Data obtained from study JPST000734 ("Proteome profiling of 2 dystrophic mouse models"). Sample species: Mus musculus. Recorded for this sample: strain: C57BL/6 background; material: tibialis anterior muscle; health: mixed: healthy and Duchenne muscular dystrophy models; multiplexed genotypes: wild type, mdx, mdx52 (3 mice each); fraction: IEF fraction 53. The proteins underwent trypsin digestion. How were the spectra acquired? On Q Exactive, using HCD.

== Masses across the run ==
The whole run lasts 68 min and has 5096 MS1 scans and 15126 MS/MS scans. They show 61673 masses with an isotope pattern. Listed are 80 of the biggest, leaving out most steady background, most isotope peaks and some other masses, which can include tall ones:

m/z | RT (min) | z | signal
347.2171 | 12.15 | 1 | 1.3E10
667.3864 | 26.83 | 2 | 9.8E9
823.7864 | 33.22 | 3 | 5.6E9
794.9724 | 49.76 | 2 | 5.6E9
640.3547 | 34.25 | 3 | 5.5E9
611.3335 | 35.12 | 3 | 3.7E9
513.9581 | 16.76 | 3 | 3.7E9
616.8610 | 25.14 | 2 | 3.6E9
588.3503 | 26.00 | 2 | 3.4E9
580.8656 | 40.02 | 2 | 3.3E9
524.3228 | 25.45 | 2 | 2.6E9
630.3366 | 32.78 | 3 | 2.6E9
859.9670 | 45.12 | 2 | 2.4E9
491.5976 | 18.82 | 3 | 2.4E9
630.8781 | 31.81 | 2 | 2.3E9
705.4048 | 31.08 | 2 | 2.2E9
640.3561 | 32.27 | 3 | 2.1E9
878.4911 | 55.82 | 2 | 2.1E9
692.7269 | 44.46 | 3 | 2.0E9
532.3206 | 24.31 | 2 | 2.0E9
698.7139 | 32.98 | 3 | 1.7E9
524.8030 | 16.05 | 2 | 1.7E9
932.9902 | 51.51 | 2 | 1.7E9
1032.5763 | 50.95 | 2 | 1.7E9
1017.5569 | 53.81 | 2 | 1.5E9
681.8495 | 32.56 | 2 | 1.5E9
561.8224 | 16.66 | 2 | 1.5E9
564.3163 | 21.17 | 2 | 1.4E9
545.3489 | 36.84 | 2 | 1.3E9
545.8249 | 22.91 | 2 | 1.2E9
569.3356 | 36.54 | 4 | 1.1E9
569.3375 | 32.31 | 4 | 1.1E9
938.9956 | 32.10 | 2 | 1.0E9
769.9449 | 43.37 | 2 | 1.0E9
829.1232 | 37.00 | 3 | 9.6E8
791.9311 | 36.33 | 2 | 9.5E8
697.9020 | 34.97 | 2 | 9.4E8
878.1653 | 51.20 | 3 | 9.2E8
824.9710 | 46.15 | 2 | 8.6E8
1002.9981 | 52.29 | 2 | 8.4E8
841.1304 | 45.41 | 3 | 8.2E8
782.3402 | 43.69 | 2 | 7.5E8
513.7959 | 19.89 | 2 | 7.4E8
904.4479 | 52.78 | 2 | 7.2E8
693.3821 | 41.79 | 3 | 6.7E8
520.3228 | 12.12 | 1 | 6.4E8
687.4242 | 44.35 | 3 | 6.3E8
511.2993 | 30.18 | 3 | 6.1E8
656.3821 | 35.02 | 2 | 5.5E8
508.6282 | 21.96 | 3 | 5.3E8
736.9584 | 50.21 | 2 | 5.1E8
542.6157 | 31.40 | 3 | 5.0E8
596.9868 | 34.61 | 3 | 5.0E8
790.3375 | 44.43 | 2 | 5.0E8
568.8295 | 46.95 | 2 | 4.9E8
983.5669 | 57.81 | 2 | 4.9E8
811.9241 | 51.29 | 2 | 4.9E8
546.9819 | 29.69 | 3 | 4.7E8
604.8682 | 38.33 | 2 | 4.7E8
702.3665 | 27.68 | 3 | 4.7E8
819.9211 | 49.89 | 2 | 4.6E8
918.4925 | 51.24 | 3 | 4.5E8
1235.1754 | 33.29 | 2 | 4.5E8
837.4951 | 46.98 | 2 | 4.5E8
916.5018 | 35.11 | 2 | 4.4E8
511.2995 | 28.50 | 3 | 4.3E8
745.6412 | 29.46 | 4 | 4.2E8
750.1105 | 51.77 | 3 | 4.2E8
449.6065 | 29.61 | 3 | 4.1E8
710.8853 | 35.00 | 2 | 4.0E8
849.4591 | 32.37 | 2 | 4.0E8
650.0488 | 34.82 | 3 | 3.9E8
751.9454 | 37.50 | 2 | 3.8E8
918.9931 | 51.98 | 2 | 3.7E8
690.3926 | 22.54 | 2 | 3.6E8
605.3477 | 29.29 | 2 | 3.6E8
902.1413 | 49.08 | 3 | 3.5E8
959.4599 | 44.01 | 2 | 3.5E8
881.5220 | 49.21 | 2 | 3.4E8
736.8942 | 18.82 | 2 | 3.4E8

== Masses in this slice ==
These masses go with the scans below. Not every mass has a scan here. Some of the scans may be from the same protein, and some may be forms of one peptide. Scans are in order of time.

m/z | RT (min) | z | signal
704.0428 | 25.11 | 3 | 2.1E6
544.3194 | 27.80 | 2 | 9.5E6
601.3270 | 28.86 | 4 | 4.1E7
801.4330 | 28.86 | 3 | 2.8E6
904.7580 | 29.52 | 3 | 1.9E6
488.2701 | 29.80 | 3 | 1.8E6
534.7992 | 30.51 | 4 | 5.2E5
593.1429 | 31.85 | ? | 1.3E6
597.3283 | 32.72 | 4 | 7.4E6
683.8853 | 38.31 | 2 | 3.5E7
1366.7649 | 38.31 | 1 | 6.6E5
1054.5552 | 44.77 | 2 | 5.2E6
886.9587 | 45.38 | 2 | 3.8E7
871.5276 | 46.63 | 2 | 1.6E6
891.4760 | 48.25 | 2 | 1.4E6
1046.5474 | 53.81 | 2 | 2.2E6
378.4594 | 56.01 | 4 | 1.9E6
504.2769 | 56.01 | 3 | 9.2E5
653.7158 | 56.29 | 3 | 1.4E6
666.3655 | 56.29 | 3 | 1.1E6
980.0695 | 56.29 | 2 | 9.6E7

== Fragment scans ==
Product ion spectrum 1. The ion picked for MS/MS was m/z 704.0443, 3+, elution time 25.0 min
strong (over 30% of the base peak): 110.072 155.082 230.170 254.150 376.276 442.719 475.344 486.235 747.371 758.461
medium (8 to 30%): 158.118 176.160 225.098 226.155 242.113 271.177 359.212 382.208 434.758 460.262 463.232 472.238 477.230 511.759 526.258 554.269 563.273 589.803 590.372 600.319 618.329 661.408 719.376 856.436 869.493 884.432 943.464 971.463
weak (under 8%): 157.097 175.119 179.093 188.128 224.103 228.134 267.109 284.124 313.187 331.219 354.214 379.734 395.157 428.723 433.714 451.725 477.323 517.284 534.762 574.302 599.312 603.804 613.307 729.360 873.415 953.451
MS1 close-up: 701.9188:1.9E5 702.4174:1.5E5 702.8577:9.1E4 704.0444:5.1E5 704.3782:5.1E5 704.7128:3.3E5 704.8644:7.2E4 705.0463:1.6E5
Best candidate: (tmt)-ETGTEHSPGVQPADVK(tmt) (0.99)
Protein: Mth938 domain-containing protein (Aamdc, Q8R0P4)
Marked peaks:
110.072 imm. H
155.082 int. PG
157.097 int. GV
224.103 int. SPG-H2O
225.098 int. HS
228.134 int. VQ
230.170 tag ion
242.113 int. SPG
254.150 int. PGV
267.109 int. EH
284.124 int. PAD
331.219 a1
359.212 b1
376.276 y1
379.734 y5^2
382.208 int. PGVQ
433.714 b6-H2O^2
434.758 y6-H2O^2
442.719 b6^2
460.262 b2
475.344 y2
477.230 b7-H2O^2
486.235 b7^2
517.284 b3
534.762 b8^2
554.269 b9-H2O^2
563.273 b9^2
590.372 y3
600.319 b4-H2O
603.804 b10-H2O^2
618.329 b4
661.408 y4
719.376 a5
729.360 b5-H2O
747.371 b5
758.461 y5
856.436 a6
869.493 y6-NH3
884.432 b6
943.464 a7
953.451 b7-H2O
971.463 b7

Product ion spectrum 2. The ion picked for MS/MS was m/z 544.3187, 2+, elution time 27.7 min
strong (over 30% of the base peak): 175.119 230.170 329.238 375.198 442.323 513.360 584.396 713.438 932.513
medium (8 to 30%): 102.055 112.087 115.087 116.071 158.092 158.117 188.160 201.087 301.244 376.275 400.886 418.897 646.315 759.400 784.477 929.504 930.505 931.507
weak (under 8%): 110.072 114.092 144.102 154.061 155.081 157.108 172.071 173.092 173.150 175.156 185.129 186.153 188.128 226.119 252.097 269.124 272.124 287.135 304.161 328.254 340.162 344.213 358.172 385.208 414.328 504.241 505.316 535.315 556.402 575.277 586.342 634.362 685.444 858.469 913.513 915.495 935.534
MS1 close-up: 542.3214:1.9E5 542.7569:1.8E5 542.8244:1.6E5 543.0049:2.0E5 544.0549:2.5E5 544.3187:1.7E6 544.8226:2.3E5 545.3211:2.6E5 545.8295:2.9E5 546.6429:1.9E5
Best candidate: (tmt)-VLAAEAER (0.99)
Protein: General transcription factor II-I (Gtf2i, Q9ESZ8)
Marked peaks:
102.055 imm. E
112.087 imm. R-NH3
157.108 y1-H2O
158.092 y1-NH3
173.092 int. AE-CO
175.119 y1
185.129 int. LA
201.087 int. AE
230.170 tag ion
272.124 int. AAE
287.135 y2-NH3
301.244 a1
304.161 y2
329.238 b1
358.172 y3-NH3
375.198 y3
385.208 int. LAAE
414.328 a2
442.323 b2
504.241 y4
513.360 b3
535.315 parent-H2O^2
556.402 a4
575.277 y5
584.396 b4
646.315 y6
685.444 a5
713.438 b5
759.400 y7
784.477 b6
913.513 b7

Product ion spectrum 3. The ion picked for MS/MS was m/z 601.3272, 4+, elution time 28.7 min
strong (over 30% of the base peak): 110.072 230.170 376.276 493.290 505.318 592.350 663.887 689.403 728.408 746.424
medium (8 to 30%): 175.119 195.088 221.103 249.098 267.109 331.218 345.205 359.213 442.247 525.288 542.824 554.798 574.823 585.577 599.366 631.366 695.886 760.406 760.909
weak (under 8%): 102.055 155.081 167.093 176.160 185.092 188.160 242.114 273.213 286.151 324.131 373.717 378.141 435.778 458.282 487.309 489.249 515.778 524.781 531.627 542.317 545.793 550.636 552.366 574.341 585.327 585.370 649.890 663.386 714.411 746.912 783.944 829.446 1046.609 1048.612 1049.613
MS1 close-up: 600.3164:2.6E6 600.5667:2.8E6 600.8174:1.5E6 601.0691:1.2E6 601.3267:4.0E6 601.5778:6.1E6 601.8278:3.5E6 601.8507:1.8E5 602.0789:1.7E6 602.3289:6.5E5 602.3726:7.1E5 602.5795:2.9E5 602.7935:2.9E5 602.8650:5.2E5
Best candidate: (tmt)-EM(ox)AK(tmt)DVIEEHGPSEK(tmt) (0.99)
Protein: RNA-binding protein FXR1 (Fxr1, Q61584)
Marked peaks:
102.055 imm. E
110.072 imm. H
155.081 int. GP
167.093 int. HG-CO
185.092 int. PS
195.088 int. HG
230.170 tag ion
242.114 int. GPS
249.098 int. EH-H2O
267.109 int. EH
324.131 int. EHG
331.218 a1
345.205 y4^2
359.213 b1
373.717 y5^2
376.276 y1
442.247 y6^2
487.309 y2-H2O
505.318 y2
525.288 b5^2
574.341 y3-H2O
574.823 b6^2
585.327 parent-CH4SO^4
585.577 parent-CH4SO^4+i
592.350 y3
631.366 b7^2
689.403 y4
695.886 b8^2
728.408 y5-H2O
746.424 y5
760.406 b9^2
760.909 b9^2+i

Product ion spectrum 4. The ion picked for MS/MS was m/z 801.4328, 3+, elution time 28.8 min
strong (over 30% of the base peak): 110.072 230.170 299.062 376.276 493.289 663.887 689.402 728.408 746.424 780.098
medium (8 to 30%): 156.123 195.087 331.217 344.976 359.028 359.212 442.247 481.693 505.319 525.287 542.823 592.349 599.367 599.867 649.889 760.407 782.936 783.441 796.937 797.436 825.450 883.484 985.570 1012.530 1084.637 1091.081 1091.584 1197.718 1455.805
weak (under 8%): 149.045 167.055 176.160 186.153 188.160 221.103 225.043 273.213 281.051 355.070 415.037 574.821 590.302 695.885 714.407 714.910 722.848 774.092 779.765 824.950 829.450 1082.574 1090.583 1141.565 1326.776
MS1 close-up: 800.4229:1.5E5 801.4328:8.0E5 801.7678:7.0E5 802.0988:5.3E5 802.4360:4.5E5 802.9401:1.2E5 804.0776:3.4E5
The same neutral mass as scan 3, at another charge and at about the same time. The peaks in common include scan 3's b8^2, b9^2, y1, y2, y3, y4, y5 and y6^2.
Best candidate: (tmt)-EM(ox)AK(tmt)DVIEEHGPSEK(tmt) (0.99)
Protein: RNA-binding protein FXR1 (Fxr1, Q61584)
Marked peaks:
110.072 imm. H
195.087 int. HG
230.170 tag ion
331.217 a1
359.212 b1
376.276 y1
442.247 y6^2
505.319 y2
525.287 b5^2
574.821 b6^2
592.349 y3
689.402 y4
695.885 b8^2
728.408 y5-H2O
746.424 y5
760.407 b9^2
780.098 parent-CH4SO^3
883.484 y6
985.570 b5-CH4SO
1012.530 y7
1084.637 b6-CH4SO
1141.565 y8
1197.718 b7-CH4SO
1455.805 b9-CH4SO

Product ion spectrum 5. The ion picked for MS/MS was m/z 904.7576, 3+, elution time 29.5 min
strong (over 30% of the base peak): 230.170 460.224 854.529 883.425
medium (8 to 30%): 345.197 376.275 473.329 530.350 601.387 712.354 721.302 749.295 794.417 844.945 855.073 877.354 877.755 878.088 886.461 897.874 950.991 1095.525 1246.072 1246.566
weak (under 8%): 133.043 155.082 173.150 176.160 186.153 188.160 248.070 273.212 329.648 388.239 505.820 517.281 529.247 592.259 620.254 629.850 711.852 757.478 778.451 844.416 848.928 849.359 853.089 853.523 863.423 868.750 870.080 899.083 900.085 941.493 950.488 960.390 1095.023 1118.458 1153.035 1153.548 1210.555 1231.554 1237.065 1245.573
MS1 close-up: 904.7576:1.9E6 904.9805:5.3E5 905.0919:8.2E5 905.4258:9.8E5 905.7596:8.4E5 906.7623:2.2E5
Best candidate: (tmt)-DDC(cam)EQM(ox)TGLC(cam)SC(cam)RPGVAGPK(tmt) (0.99)
Protein: Agrin (Agrn, A2ASQ1)
Marked peaks:
133.043 imm. C(cam)
230.170 tag ion
345.197 b1
376.275 y1
460.224 b2
473.329 y2
505.820 y8^2
530.350 y3
592.259 a3
601.387 y4
620.254 b3
721.302 a4
749.295 b4
757.478 y6
794.417 y13^2
844.945 y14^2
849.359 a5
854.529 y7
877.354 b5
883.425 parent-CH4SO^3
899.083 parent-NH3^3
960.390 b6-CH4SO
1118.458 b8-CH4SO

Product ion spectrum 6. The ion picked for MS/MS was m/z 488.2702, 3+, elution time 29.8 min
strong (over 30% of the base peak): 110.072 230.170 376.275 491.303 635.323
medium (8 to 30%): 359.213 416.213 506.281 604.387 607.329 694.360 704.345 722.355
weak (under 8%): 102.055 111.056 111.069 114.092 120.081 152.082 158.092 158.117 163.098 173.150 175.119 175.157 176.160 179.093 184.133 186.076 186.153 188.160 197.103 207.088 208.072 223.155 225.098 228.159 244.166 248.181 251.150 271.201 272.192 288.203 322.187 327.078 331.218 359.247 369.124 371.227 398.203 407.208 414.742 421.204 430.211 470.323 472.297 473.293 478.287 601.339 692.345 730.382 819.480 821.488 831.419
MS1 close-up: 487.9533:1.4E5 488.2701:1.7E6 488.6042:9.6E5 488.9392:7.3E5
Best candidate: (tmt)-EFESHLDK(tmt) (0.99)
Protein: N-lysine methyltransferase SMYD2 (Smyd2, Q8R5A0)
Marked peaks:
102.055 imm. E
110.072 imm. H
120.081 imm. F
197.103 int. SH-CO
207.088 int. SH-H2O
223.155 int. HL-CO
225.098 int. SH
230.170 tag ion
251.150 int. HL
331.218 a1
359.213 b1
359.247 y1-NH3
371.227 y4^2
376.275 y1
414.742 y5^2
421.204 b5-H2O^2
430.211 b5^2
473.293 y2-H2O
478.287 a2
491.303 y2
506.281 b2
604.387 y3
607.329 a3
635.323 b3
694.360 a4
704.345 b4-H2O
722.355 b4

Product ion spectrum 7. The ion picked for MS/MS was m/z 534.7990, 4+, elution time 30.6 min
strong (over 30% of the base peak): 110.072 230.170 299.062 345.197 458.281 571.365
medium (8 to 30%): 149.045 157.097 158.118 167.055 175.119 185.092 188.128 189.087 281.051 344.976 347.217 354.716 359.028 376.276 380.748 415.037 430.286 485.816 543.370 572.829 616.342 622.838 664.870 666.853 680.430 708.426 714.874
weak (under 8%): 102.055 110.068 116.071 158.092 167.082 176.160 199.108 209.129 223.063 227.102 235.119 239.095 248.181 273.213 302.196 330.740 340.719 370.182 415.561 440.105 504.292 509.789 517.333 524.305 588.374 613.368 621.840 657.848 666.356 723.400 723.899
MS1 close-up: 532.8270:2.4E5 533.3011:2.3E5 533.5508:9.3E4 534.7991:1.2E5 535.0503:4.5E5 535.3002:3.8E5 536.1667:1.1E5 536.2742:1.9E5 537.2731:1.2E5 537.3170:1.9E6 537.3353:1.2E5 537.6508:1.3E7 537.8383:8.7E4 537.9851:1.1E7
Best candidate: (tmt)-DLLHPSPEEEK(succ)RK(tmt) (0.80)
Protein: Small ribosomal subunit protein eS27 (Rps27, Q6ZWU9), if the peptide is right
Marked peaks:
102.055 imm. E
110.072 imm. H
157.097 int. PS-CO
167.082 int. PS-H2O
185.092 int. PS
199.108 int. PE-CO
227.102 int. PE
230.170 tag ion
235.119 int. HP
345.197 b1
354.716 b4^2
376.276 y1
380.748 y3^2
415.561 y7^3
430.286 a2
458.281 b2
509.789 y5^2
543.370 a3
571.365 b3
622.838 y7^2
666.356 y8^2
666.853 y8^2+i
680.430 a4
708.426 b4
714.874 y9^2

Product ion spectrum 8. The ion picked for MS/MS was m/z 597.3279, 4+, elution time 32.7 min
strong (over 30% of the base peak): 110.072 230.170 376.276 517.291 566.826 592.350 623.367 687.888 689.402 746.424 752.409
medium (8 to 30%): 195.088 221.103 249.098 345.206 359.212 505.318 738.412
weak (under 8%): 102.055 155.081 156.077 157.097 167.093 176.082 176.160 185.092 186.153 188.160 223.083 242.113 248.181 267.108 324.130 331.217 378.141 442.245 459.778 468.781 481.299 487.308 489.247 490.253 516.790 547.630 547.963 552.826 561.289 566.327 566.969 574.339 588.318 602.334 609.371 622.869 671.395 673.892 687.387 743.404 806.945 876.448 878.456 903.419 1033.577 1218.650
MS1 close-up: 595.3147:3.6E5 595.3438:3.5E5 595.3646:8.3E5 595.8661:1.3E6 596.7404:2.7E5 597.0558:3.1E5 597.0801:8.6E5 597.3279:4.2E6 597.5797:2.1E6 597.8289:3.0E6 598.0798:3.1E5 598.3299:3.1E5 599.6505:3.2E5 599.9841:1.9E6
Compared with scan 4, this peptide measures about 15.99 Da lighter. Recurring here: that scan's b1, y1, y2, y3, y4, y5 and y6^2. Moved by the same mass, divided by the ion's charge: that scan's b5^2 to 517.291, b6^2 to 566.826, b8^2 to 687.888, b9^2 to 752.409.
Best candidate: (tmt)-EMAK(tmt)DVIEEHGPSEK(tmt) (0.99)
Protein: RNA-binding protein FXR1 (Fxr1, Q61584)
Marked peaks:
102.055 imm. E
110.072 imm. H
155.081 int. GP
157.097 int. PS-CO
167.093 int. HG-CO
185.092 int. PS
195.088 int. HG
230.170 tag ion
242.113 int. GPS
249.098 int. EH-H2O
267.108 int. EH
324.130 int. EHG
331.217 a1
345.206 y4^2
359.212 b1
376.276 y1
442.245 y6^2
459.778 b4^2
487.308 y2-H2O
490.253 b2
505.318 y2
517.291 b5^2
547.630 b10^3
547.963 b10^3+i
561.289 b3
566.826 b6^2
574.339 y3-H2O
592.350 y3
623.367 b7^2
671.395 y4-H2O
687.888 b8^2
689.402 y4
743.404 b9-H2O^2
746.424 y5
752.409 b9^2
1033.577 b5

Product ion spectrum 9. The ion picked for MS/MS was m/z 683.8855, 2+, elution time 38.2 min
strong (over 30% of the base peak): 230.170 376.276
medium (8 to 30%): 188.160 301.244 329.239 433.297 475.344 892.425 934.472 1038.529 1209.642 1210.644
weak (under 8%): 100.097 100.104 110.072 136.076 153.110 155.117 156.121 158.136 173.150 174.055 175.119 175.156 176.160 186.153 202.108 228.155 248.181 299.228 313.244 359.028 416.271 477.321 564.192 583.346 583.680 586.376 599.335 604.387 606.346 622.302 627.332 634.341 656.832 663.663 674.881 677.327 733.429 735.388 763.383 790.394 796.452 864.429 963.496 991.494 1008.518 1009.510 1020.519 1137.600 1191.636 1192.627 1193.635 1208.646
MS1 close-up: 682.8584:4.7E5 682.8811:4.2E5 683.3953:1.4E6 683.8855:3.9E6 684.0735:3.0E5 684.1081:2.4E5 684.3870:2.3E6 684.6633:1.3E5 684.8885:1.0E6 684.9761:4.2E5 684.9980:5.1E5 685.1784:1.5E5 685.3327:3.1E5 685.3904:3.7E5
Best candidate: (tmt)-VSW(diox)EEVK(tmt) (0.90)
Protein: Histidine--tRNA ligase, cytoplasmic (Hars1, Q61035)
Marked peaks:
230.170 tag ion
301.244 a1
329.239 b1
376.276 y1
416.271 b2
475.344 y2
564.192 int. SW(diox)EE
586.376 y3-H2O
604.387 y3
606.346 a3
634.341 b3
674.881 parent-H2O^2
733.429 y4
735.388 a4
763.383 b4
864.429 a5
892.425 b5
934.472 y5-NH3
963.496 a6
991.494 b6
1020.519 y6-H2O
1038.529 y6

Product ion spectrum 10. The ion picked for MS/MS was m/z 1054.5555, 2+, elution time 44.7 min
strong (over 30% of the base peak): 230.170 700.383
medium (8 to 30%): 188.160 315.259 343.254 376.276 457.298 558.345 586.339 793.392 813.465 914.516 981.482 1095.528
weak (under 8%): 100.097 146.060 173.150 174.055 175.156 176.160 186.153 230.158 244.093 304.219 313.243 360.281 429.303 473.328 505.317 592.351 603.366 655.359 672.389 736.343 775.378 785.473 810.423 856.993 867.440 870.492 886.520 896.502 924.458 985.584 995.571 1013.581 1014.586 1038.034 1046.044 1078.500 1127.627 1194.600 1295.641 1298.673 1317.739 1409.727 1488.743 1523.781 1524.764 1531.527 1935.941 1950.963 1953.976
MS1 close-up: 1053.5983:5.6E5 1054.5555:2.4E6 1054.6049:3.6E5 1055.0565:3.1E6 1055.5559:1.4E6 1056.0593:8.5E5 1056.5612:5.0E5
Best candidate: (tmt)-LNENLTVNGGGW(diox)SEK(tmt) (0.90)
Protein: Protein LYRIC (Mtdh, Q80WJ7)
Marked peaks:
230.170 tag ion
244.093 int. NE
315.259 a1
343.254 b1
376.276 y1
429.303 a2
457.298 b2
505.317 y2
558.345 a3
586.339 b3
592.351 y3
672.389 a4
700.383 b4
785.473 a5
793.392 y4-NH3
810.423 y4
813.465 b5
867.440 y5
886.520 a6
896.502 b6-H2O
914.516 b6
924.458 y6
981.482 y7
985.584 a7
995.571 b7-H2O
1013.581 b7
1046.044 parent-NH3^2
1078.500 y8-NH3
1095.528 y8
1127.627 b8
1194.600 y9
1295.641 y10

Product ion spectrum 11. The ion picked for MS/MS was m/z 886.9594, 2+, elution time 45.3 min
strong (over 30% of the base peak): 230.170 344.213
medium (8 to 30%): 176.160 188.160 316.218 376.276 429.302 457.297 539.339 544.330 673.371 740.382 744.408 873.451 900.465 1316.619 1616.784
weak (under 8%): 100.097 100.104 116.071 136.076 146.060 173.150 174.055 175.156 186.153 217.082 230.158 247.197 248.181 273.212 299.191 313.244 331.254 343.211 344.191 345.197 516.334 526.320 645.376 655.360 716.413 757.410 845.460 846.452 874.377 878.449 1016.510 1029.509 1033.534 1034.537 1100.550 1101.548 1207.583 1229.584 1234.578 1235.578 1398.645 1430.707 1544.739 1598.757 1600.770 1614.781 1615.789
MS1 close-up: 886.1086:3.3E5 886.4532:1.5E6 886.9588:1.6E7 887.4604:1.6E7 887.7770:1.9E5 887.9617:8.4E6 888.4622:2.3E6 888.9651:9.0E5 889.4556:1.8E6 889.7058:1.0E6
Best candidate: no peptide assigned

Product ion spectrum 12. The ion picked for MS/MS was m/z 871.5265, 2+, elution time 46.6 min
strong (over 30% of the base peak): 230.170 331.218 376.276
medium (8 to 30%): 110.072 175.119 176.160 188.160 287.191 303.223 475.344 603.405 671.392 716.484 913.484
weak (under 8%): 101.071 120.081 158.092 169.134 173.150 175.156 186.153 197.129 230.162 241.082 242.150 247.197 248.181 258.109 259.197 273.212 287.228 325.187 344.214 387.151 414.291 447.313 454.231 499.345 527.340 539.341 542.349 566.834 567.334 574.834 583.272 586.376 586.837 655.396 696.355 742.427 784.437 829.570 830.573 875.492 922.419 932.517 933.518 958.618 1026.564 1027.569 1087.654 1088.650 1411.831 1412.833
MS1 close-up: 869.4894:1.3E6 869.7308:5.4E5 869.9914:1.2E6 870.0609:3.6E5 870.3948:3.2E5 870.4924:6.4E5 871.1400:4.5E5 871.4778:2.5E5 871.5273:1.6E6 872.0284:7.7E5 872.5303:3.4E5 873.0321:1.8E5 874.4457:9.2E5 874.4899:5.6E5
Best candidate: (tmt)-E(-h2o)MRREILQVK(tmt) (0.80)
Protein: Delta(14)-sterol reductase LBR (Lbr, Q3U9G9), if the peptide is right
Marked peaks:
101.071 imm. Q
230.170 tag ion
376.276 y1
454.231 b2-H2O
475.344 y2
586.376 y3-NH3
603.405 y3
716.484 y4
784.437 b4
829.570 y5
913.484 b5
958.618 y6
1026.564 b6

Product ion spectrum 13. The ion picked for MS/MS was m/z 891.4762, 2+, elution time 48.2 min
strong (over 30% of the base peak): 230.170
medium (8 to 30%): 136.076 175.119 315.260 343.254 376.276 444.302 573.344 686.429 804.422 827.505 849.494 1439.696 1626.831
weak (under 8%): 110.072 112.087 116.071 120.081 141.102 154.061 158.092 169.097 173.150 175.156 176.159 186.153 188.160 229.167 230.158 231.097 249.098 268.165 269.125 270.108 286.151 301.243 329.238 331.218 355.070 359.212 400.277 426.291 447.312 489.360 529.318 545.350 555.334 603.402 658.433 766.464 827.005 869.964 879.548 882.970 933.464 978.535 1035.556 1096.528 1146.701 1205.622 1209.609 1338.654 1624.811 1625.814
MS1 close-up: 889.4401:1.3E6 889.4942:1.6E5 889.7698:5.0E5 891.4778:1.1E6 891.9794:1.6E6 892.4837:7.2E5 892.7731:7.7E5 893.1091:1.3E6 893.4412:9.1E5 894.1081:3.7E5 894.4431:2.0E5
Best candidate: (tmt)-ITEIYEGTSE(me)IQR (0.85)
Protein: Short-chain specific acyl-CoA dehydrogenase, mitochondrial (Acads, Q07417)
Marked peaks:
112.087 imm. R-NH3
136.076 imm. Y
158.092 y1-NH3
175.119 y1
230.170 tag ion
231.097 int. TE
286.151 y2-NH3
315.260 a1
343.254 b1
426.291 b2-H2O
444.302 b2
545.350 a3
555.334 b3-H2O
573.344 b3
658.433 a4
686.429 b4
804.422 y7
849.494 b5
882.970 parent-NH3^2
933.464 y8
978.535 b6
1035.556 b7
1096.528 y9
1205.622 b9-H2O
1209.609 y10
1338.654 y11
1439.696 y12

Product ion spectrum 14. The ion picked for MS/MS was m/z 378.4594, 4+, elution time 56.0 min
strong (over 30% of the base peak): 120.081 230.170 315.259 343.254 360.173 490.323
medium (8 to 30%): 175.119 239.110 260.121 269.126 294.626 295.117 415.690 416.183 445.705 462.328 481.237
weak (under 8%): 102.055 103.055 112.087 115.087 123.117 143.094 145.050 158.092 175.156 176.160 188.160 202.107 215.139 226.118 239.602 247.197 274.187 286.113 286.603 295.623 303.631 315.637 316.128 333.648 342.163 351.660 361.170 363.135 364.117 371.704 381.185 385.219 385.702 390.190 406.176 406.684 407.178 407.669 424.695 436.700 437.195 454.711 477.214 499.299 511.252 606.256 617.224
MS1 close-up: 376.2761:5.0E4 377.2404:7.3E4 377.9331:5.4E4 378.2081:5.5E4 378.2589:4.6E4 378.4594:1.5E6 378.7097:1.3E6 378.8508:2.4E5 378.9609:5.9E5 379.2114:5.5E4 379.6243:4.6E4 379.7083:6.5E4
Best candidate: (tmt)-LFLELEPQVR with a calcium ion in place of two protons (+37.947 Da) (unlocalised) (0.90)
Protein: COP9 signalosome complex subunit 1 (Gps1, Q99LD4)
Marked peaks:
102.055 imm. E
112.087 imm. R-NH3
120.081 imm. F
158.092 y1-NH3
175.119 y1
226.118 int. PQ
230.170 tag ion
274.187 y2
315.259 a1
333.648 y5^2
343.254 b1
381.185 y6-H2O^2
385.219 y3-NH3
390.190 y6^2
445.705 y7-H2O^2
454.711 y7^2
462.328 a2
490.323 b2
499.299 y4
511.252 y8^2

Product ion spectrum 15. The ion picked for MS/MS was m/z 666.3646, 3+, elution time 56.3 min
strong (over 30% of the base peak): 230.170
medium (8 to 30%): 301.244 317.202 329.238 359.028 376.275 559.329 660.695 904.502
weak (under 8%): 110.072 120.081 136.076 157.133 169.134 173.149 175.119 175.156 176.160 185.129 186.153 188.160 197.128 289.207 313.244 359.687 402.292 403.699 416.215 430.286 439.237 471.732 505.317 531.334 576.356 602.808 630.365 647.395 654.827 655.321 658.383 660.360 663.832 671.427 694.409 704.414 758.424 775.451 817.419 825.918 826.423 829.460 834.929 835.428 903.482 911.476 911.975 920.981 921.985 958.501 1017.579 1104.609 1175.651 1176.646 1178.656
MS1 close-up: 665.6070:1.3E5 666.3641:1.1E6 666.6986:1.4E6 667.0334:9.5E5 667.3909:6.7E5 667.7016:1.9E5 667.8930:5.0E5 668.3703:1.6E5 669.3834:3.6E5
Best candidate: not identified

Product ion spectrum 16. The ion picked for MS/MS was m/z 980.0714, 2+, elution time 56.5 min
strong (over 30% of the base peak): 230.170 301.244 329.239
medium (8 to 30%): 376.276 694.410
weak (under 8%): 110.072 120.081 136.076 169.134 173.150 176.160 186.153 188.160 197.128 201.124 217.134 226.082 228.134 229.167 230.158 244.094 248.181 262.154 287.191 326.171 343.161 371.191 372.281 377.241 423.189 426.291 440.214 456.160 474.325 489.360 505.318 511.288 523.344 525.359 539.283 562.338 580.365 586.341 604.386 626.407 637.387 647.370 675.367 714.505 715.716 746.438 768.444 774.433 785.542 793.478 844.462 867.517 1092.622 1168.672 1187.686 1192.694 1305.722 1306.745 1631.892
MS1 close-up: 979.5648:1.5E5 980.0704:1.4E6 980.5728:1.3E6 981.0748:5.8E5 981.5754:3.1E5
Best candidate: (tmt)-VPVENVLGEVGGGFK(tmt) (0.99)
Protein: Complex I assembly factor ACAD9, mitochondrial (Acad9, Q8JZN5)
Marked peaks:
120.081 imm. F
230.170 tag ion
301.244 a1
326.171 int. PVE
329.239 b1
343.161 int. VEN
376.276 y1
426.291 b2
440.214 int. PVEN
523.344 y2
525.359 b3
539.283 int. PVENV
580.365 y3
637.387 y4
694.410 y5
768.444 b5
793.478 y6
867.517 b6
1092.622 y9

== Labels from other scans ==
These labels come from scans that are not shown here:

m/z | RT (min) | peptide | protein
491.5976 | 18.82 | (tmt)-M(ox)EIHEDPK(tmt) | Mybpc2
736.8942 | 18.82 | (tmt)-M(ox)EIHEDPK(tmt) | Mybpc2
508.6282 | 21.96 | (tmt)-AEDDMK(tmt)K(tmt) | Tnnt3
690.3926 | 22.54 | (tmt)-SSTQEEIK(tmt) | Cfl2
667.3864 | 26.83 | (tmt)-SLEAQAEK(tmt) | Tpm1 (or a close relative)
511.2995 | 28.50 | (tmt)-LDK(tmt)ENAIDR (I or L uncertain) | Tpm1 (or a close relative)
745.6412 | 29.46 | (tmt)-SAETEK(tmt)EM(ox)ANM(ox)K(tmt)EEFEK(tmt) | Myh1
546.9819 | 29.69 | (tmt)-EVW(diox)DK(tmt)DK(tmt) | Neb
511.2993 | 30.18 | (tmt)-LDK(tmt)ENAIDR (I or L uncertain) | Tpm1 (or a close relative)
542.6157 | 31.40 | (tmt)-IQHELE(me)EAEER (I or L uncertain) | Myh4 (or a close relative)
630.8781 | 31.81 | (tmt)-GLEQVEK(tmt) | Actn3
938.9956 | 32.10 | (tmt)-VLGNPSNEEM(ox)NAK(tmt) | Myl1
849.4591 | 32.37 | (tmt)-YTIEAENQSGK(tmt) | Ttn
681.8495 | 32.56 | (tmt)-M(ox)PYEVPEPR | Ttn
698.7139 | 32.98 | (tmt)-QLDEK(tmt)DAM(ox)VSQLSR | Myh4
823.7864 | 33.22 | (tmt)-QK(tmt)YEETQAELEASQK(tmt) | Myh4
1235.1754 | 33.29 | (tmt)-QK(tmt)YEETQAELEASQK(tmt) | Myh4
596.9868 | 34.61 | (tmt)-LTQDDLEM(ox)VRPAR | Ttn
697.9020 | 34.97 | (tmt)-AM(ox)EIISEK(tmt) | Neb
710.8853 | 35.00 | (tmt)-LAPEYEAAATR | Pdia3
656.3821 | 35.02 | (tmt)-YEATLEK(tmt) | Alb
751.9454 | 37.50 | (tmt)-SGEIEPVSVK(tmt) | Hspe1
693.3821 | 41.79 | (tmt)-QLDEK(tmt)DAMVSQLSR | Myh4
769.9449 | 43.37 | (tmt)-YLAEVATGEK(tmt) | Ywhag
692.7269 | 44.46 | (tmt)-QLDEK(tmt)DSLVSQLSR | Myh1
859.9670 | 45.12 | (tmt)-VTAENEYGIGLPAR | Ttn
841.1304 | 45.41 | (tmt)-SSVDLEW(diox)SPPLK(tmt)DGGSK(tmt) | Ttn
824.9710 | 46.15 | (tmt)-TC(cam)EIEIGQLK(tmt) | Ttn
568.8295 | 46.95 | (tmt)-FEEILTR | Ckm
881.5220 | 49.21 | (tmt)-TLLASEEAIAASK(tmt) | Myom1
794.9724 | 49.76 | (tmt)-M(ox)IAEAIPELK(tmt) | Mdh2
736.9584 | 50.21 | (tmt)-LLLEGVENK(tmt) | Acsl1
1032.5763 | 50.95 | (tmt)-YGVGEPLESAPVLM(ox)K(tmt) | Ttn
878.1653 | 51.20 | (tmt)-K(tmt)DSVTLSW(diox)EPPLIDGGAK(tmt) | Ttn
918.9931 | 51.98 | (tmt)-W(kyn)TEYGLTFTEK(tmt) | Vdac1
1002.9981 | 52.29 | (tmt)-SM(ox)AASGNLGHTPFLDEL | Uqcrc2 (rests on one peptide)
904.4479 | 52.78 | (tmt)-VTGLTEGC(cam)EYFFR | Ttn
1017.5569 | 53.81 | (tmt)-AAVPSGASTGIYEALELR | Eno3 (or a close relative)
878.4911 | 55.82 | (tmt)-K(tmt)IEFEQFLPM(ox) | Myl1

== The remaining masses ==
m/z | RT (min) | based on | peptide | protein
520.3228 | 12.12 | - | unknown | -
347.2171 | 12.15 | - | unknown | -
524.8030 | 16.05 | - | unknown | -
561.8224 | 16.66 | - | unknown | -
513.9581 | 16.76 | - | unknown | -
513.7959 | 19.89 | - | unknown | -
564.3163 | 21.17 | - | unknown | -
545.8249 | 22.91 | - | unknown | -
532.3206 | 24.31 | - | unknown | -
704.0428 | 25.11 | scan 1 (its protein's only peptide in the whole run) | (tmt)-ETGTEHSPGVQPADVK(tmt) | Aamdc (rests on one peptide)
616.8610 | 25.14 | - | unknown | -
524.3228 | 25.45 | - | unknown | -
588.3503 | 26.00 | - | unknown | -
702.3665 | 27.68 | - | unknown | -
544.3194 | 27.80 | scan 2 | (tmt)-VLAAEAER | Gtf2i
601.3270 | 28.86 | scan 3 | (tmt)-EM(ox)AK(tmt)DVIEEHGPSEK(tmt) | Fxr1
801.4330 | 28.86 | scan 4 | (tmt)-EM(ox)AK(tmt)DVIEEHGPSEK(tmt) | Fxr1
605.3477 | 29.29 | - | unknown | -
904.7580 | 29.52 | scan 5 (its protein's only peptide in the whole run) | (tmt)-DDC(cam)EQM(ox)TGLC(cam)SC(cam)RPGVAGPK(tmt) | Agrn (rests on one peptide)
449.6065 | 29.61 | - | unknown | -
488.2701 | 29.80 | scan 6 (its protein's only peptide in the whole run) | (tmt)-EFESHLDK(tmt) | Smyd2 (rests on one peptide)
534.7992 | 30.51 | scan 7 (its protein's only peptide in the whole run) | (tmt)-DLLHPSPEEEK(succ)RK(tmt) (uncertain) | Rps27, if the peptide is right (rests on one peptide)
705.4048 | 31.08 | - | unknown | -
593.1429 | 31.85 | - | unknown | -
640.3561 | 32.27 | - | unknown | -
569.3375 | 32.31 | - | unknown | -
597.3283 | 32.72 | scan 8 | (tmt)-EMAK(tmt)DVIEEHGPSEK(tmt) | Fxr1
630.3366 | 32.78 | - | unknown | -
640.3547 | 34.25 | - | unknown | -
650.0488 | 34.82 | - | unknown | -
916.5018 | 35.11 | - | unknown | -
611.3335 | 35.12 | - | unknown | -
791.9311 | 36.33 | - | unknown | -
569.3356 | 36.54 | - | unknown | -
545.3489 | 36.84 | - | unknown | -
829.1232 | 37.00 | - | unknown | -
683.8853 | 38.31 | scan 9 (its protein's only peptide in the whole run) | (tmt)-VSW(diox)EEVK(tmt) | Hars1 (rests on one peptide)
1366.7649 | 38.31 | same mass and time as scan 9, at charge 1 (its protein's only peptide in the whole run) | (tmt)-VSW(diox)EEVK(tmt) | Hars1 (rests on one peptide)
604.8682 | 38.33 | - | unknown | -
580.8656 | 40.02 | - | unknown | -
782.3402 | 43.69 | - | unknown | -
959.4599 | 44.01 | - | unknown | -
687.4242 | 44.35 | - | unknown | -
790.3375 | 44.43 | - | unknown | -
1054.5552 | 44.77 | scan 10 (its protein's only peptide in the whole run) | (tmt)-LNENLTVNGGGW(diox)SEK(tmt) | Mtdh (rests on one peptide)
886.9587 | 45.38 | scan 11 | unknown | -
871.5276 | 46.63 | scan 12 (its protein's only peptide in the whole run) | (tmt)-E(-h2o)MRREILQVK(tmt) (uncertain) | Lbr, if the peptide is right (rests on one peptide)
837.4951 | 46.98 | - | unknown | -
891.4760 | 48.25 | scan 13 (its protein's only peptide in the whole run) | (tmt)-ITEIYEGTSE(me)IQR | Acads (rests on one peptide)
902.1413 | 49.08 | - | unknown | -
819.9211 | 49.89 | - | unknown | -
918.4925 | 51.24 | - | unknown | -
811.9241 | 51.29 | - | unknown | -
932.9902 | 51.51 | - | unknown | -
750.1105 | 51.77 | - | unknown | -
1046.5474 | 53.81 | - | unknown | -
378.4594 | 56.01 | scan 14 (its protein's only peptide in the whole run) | (tmt)-LFLELEPQVR with a calcium ion in place of two protons (+37.947 Da) (unlocalised) | Gps1 (rests on one peptide)
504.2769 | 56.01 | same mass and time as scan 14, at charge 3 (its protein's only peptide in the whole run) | (tmt)-LFLELEPQVR plus a calcium ion in place of two protons (+37.947 Da), site not determined | Gps1 (rests on one peptide)
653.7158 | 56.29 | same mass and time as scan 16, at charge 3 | (tmt)-VPVENVLGEVGGGFK(tmt) | Acad9
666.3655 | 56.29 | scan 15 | unknown | -
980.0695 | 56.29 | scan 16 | (tmt)-VPVENVLGEVGGGFK(tmt) | Acad9
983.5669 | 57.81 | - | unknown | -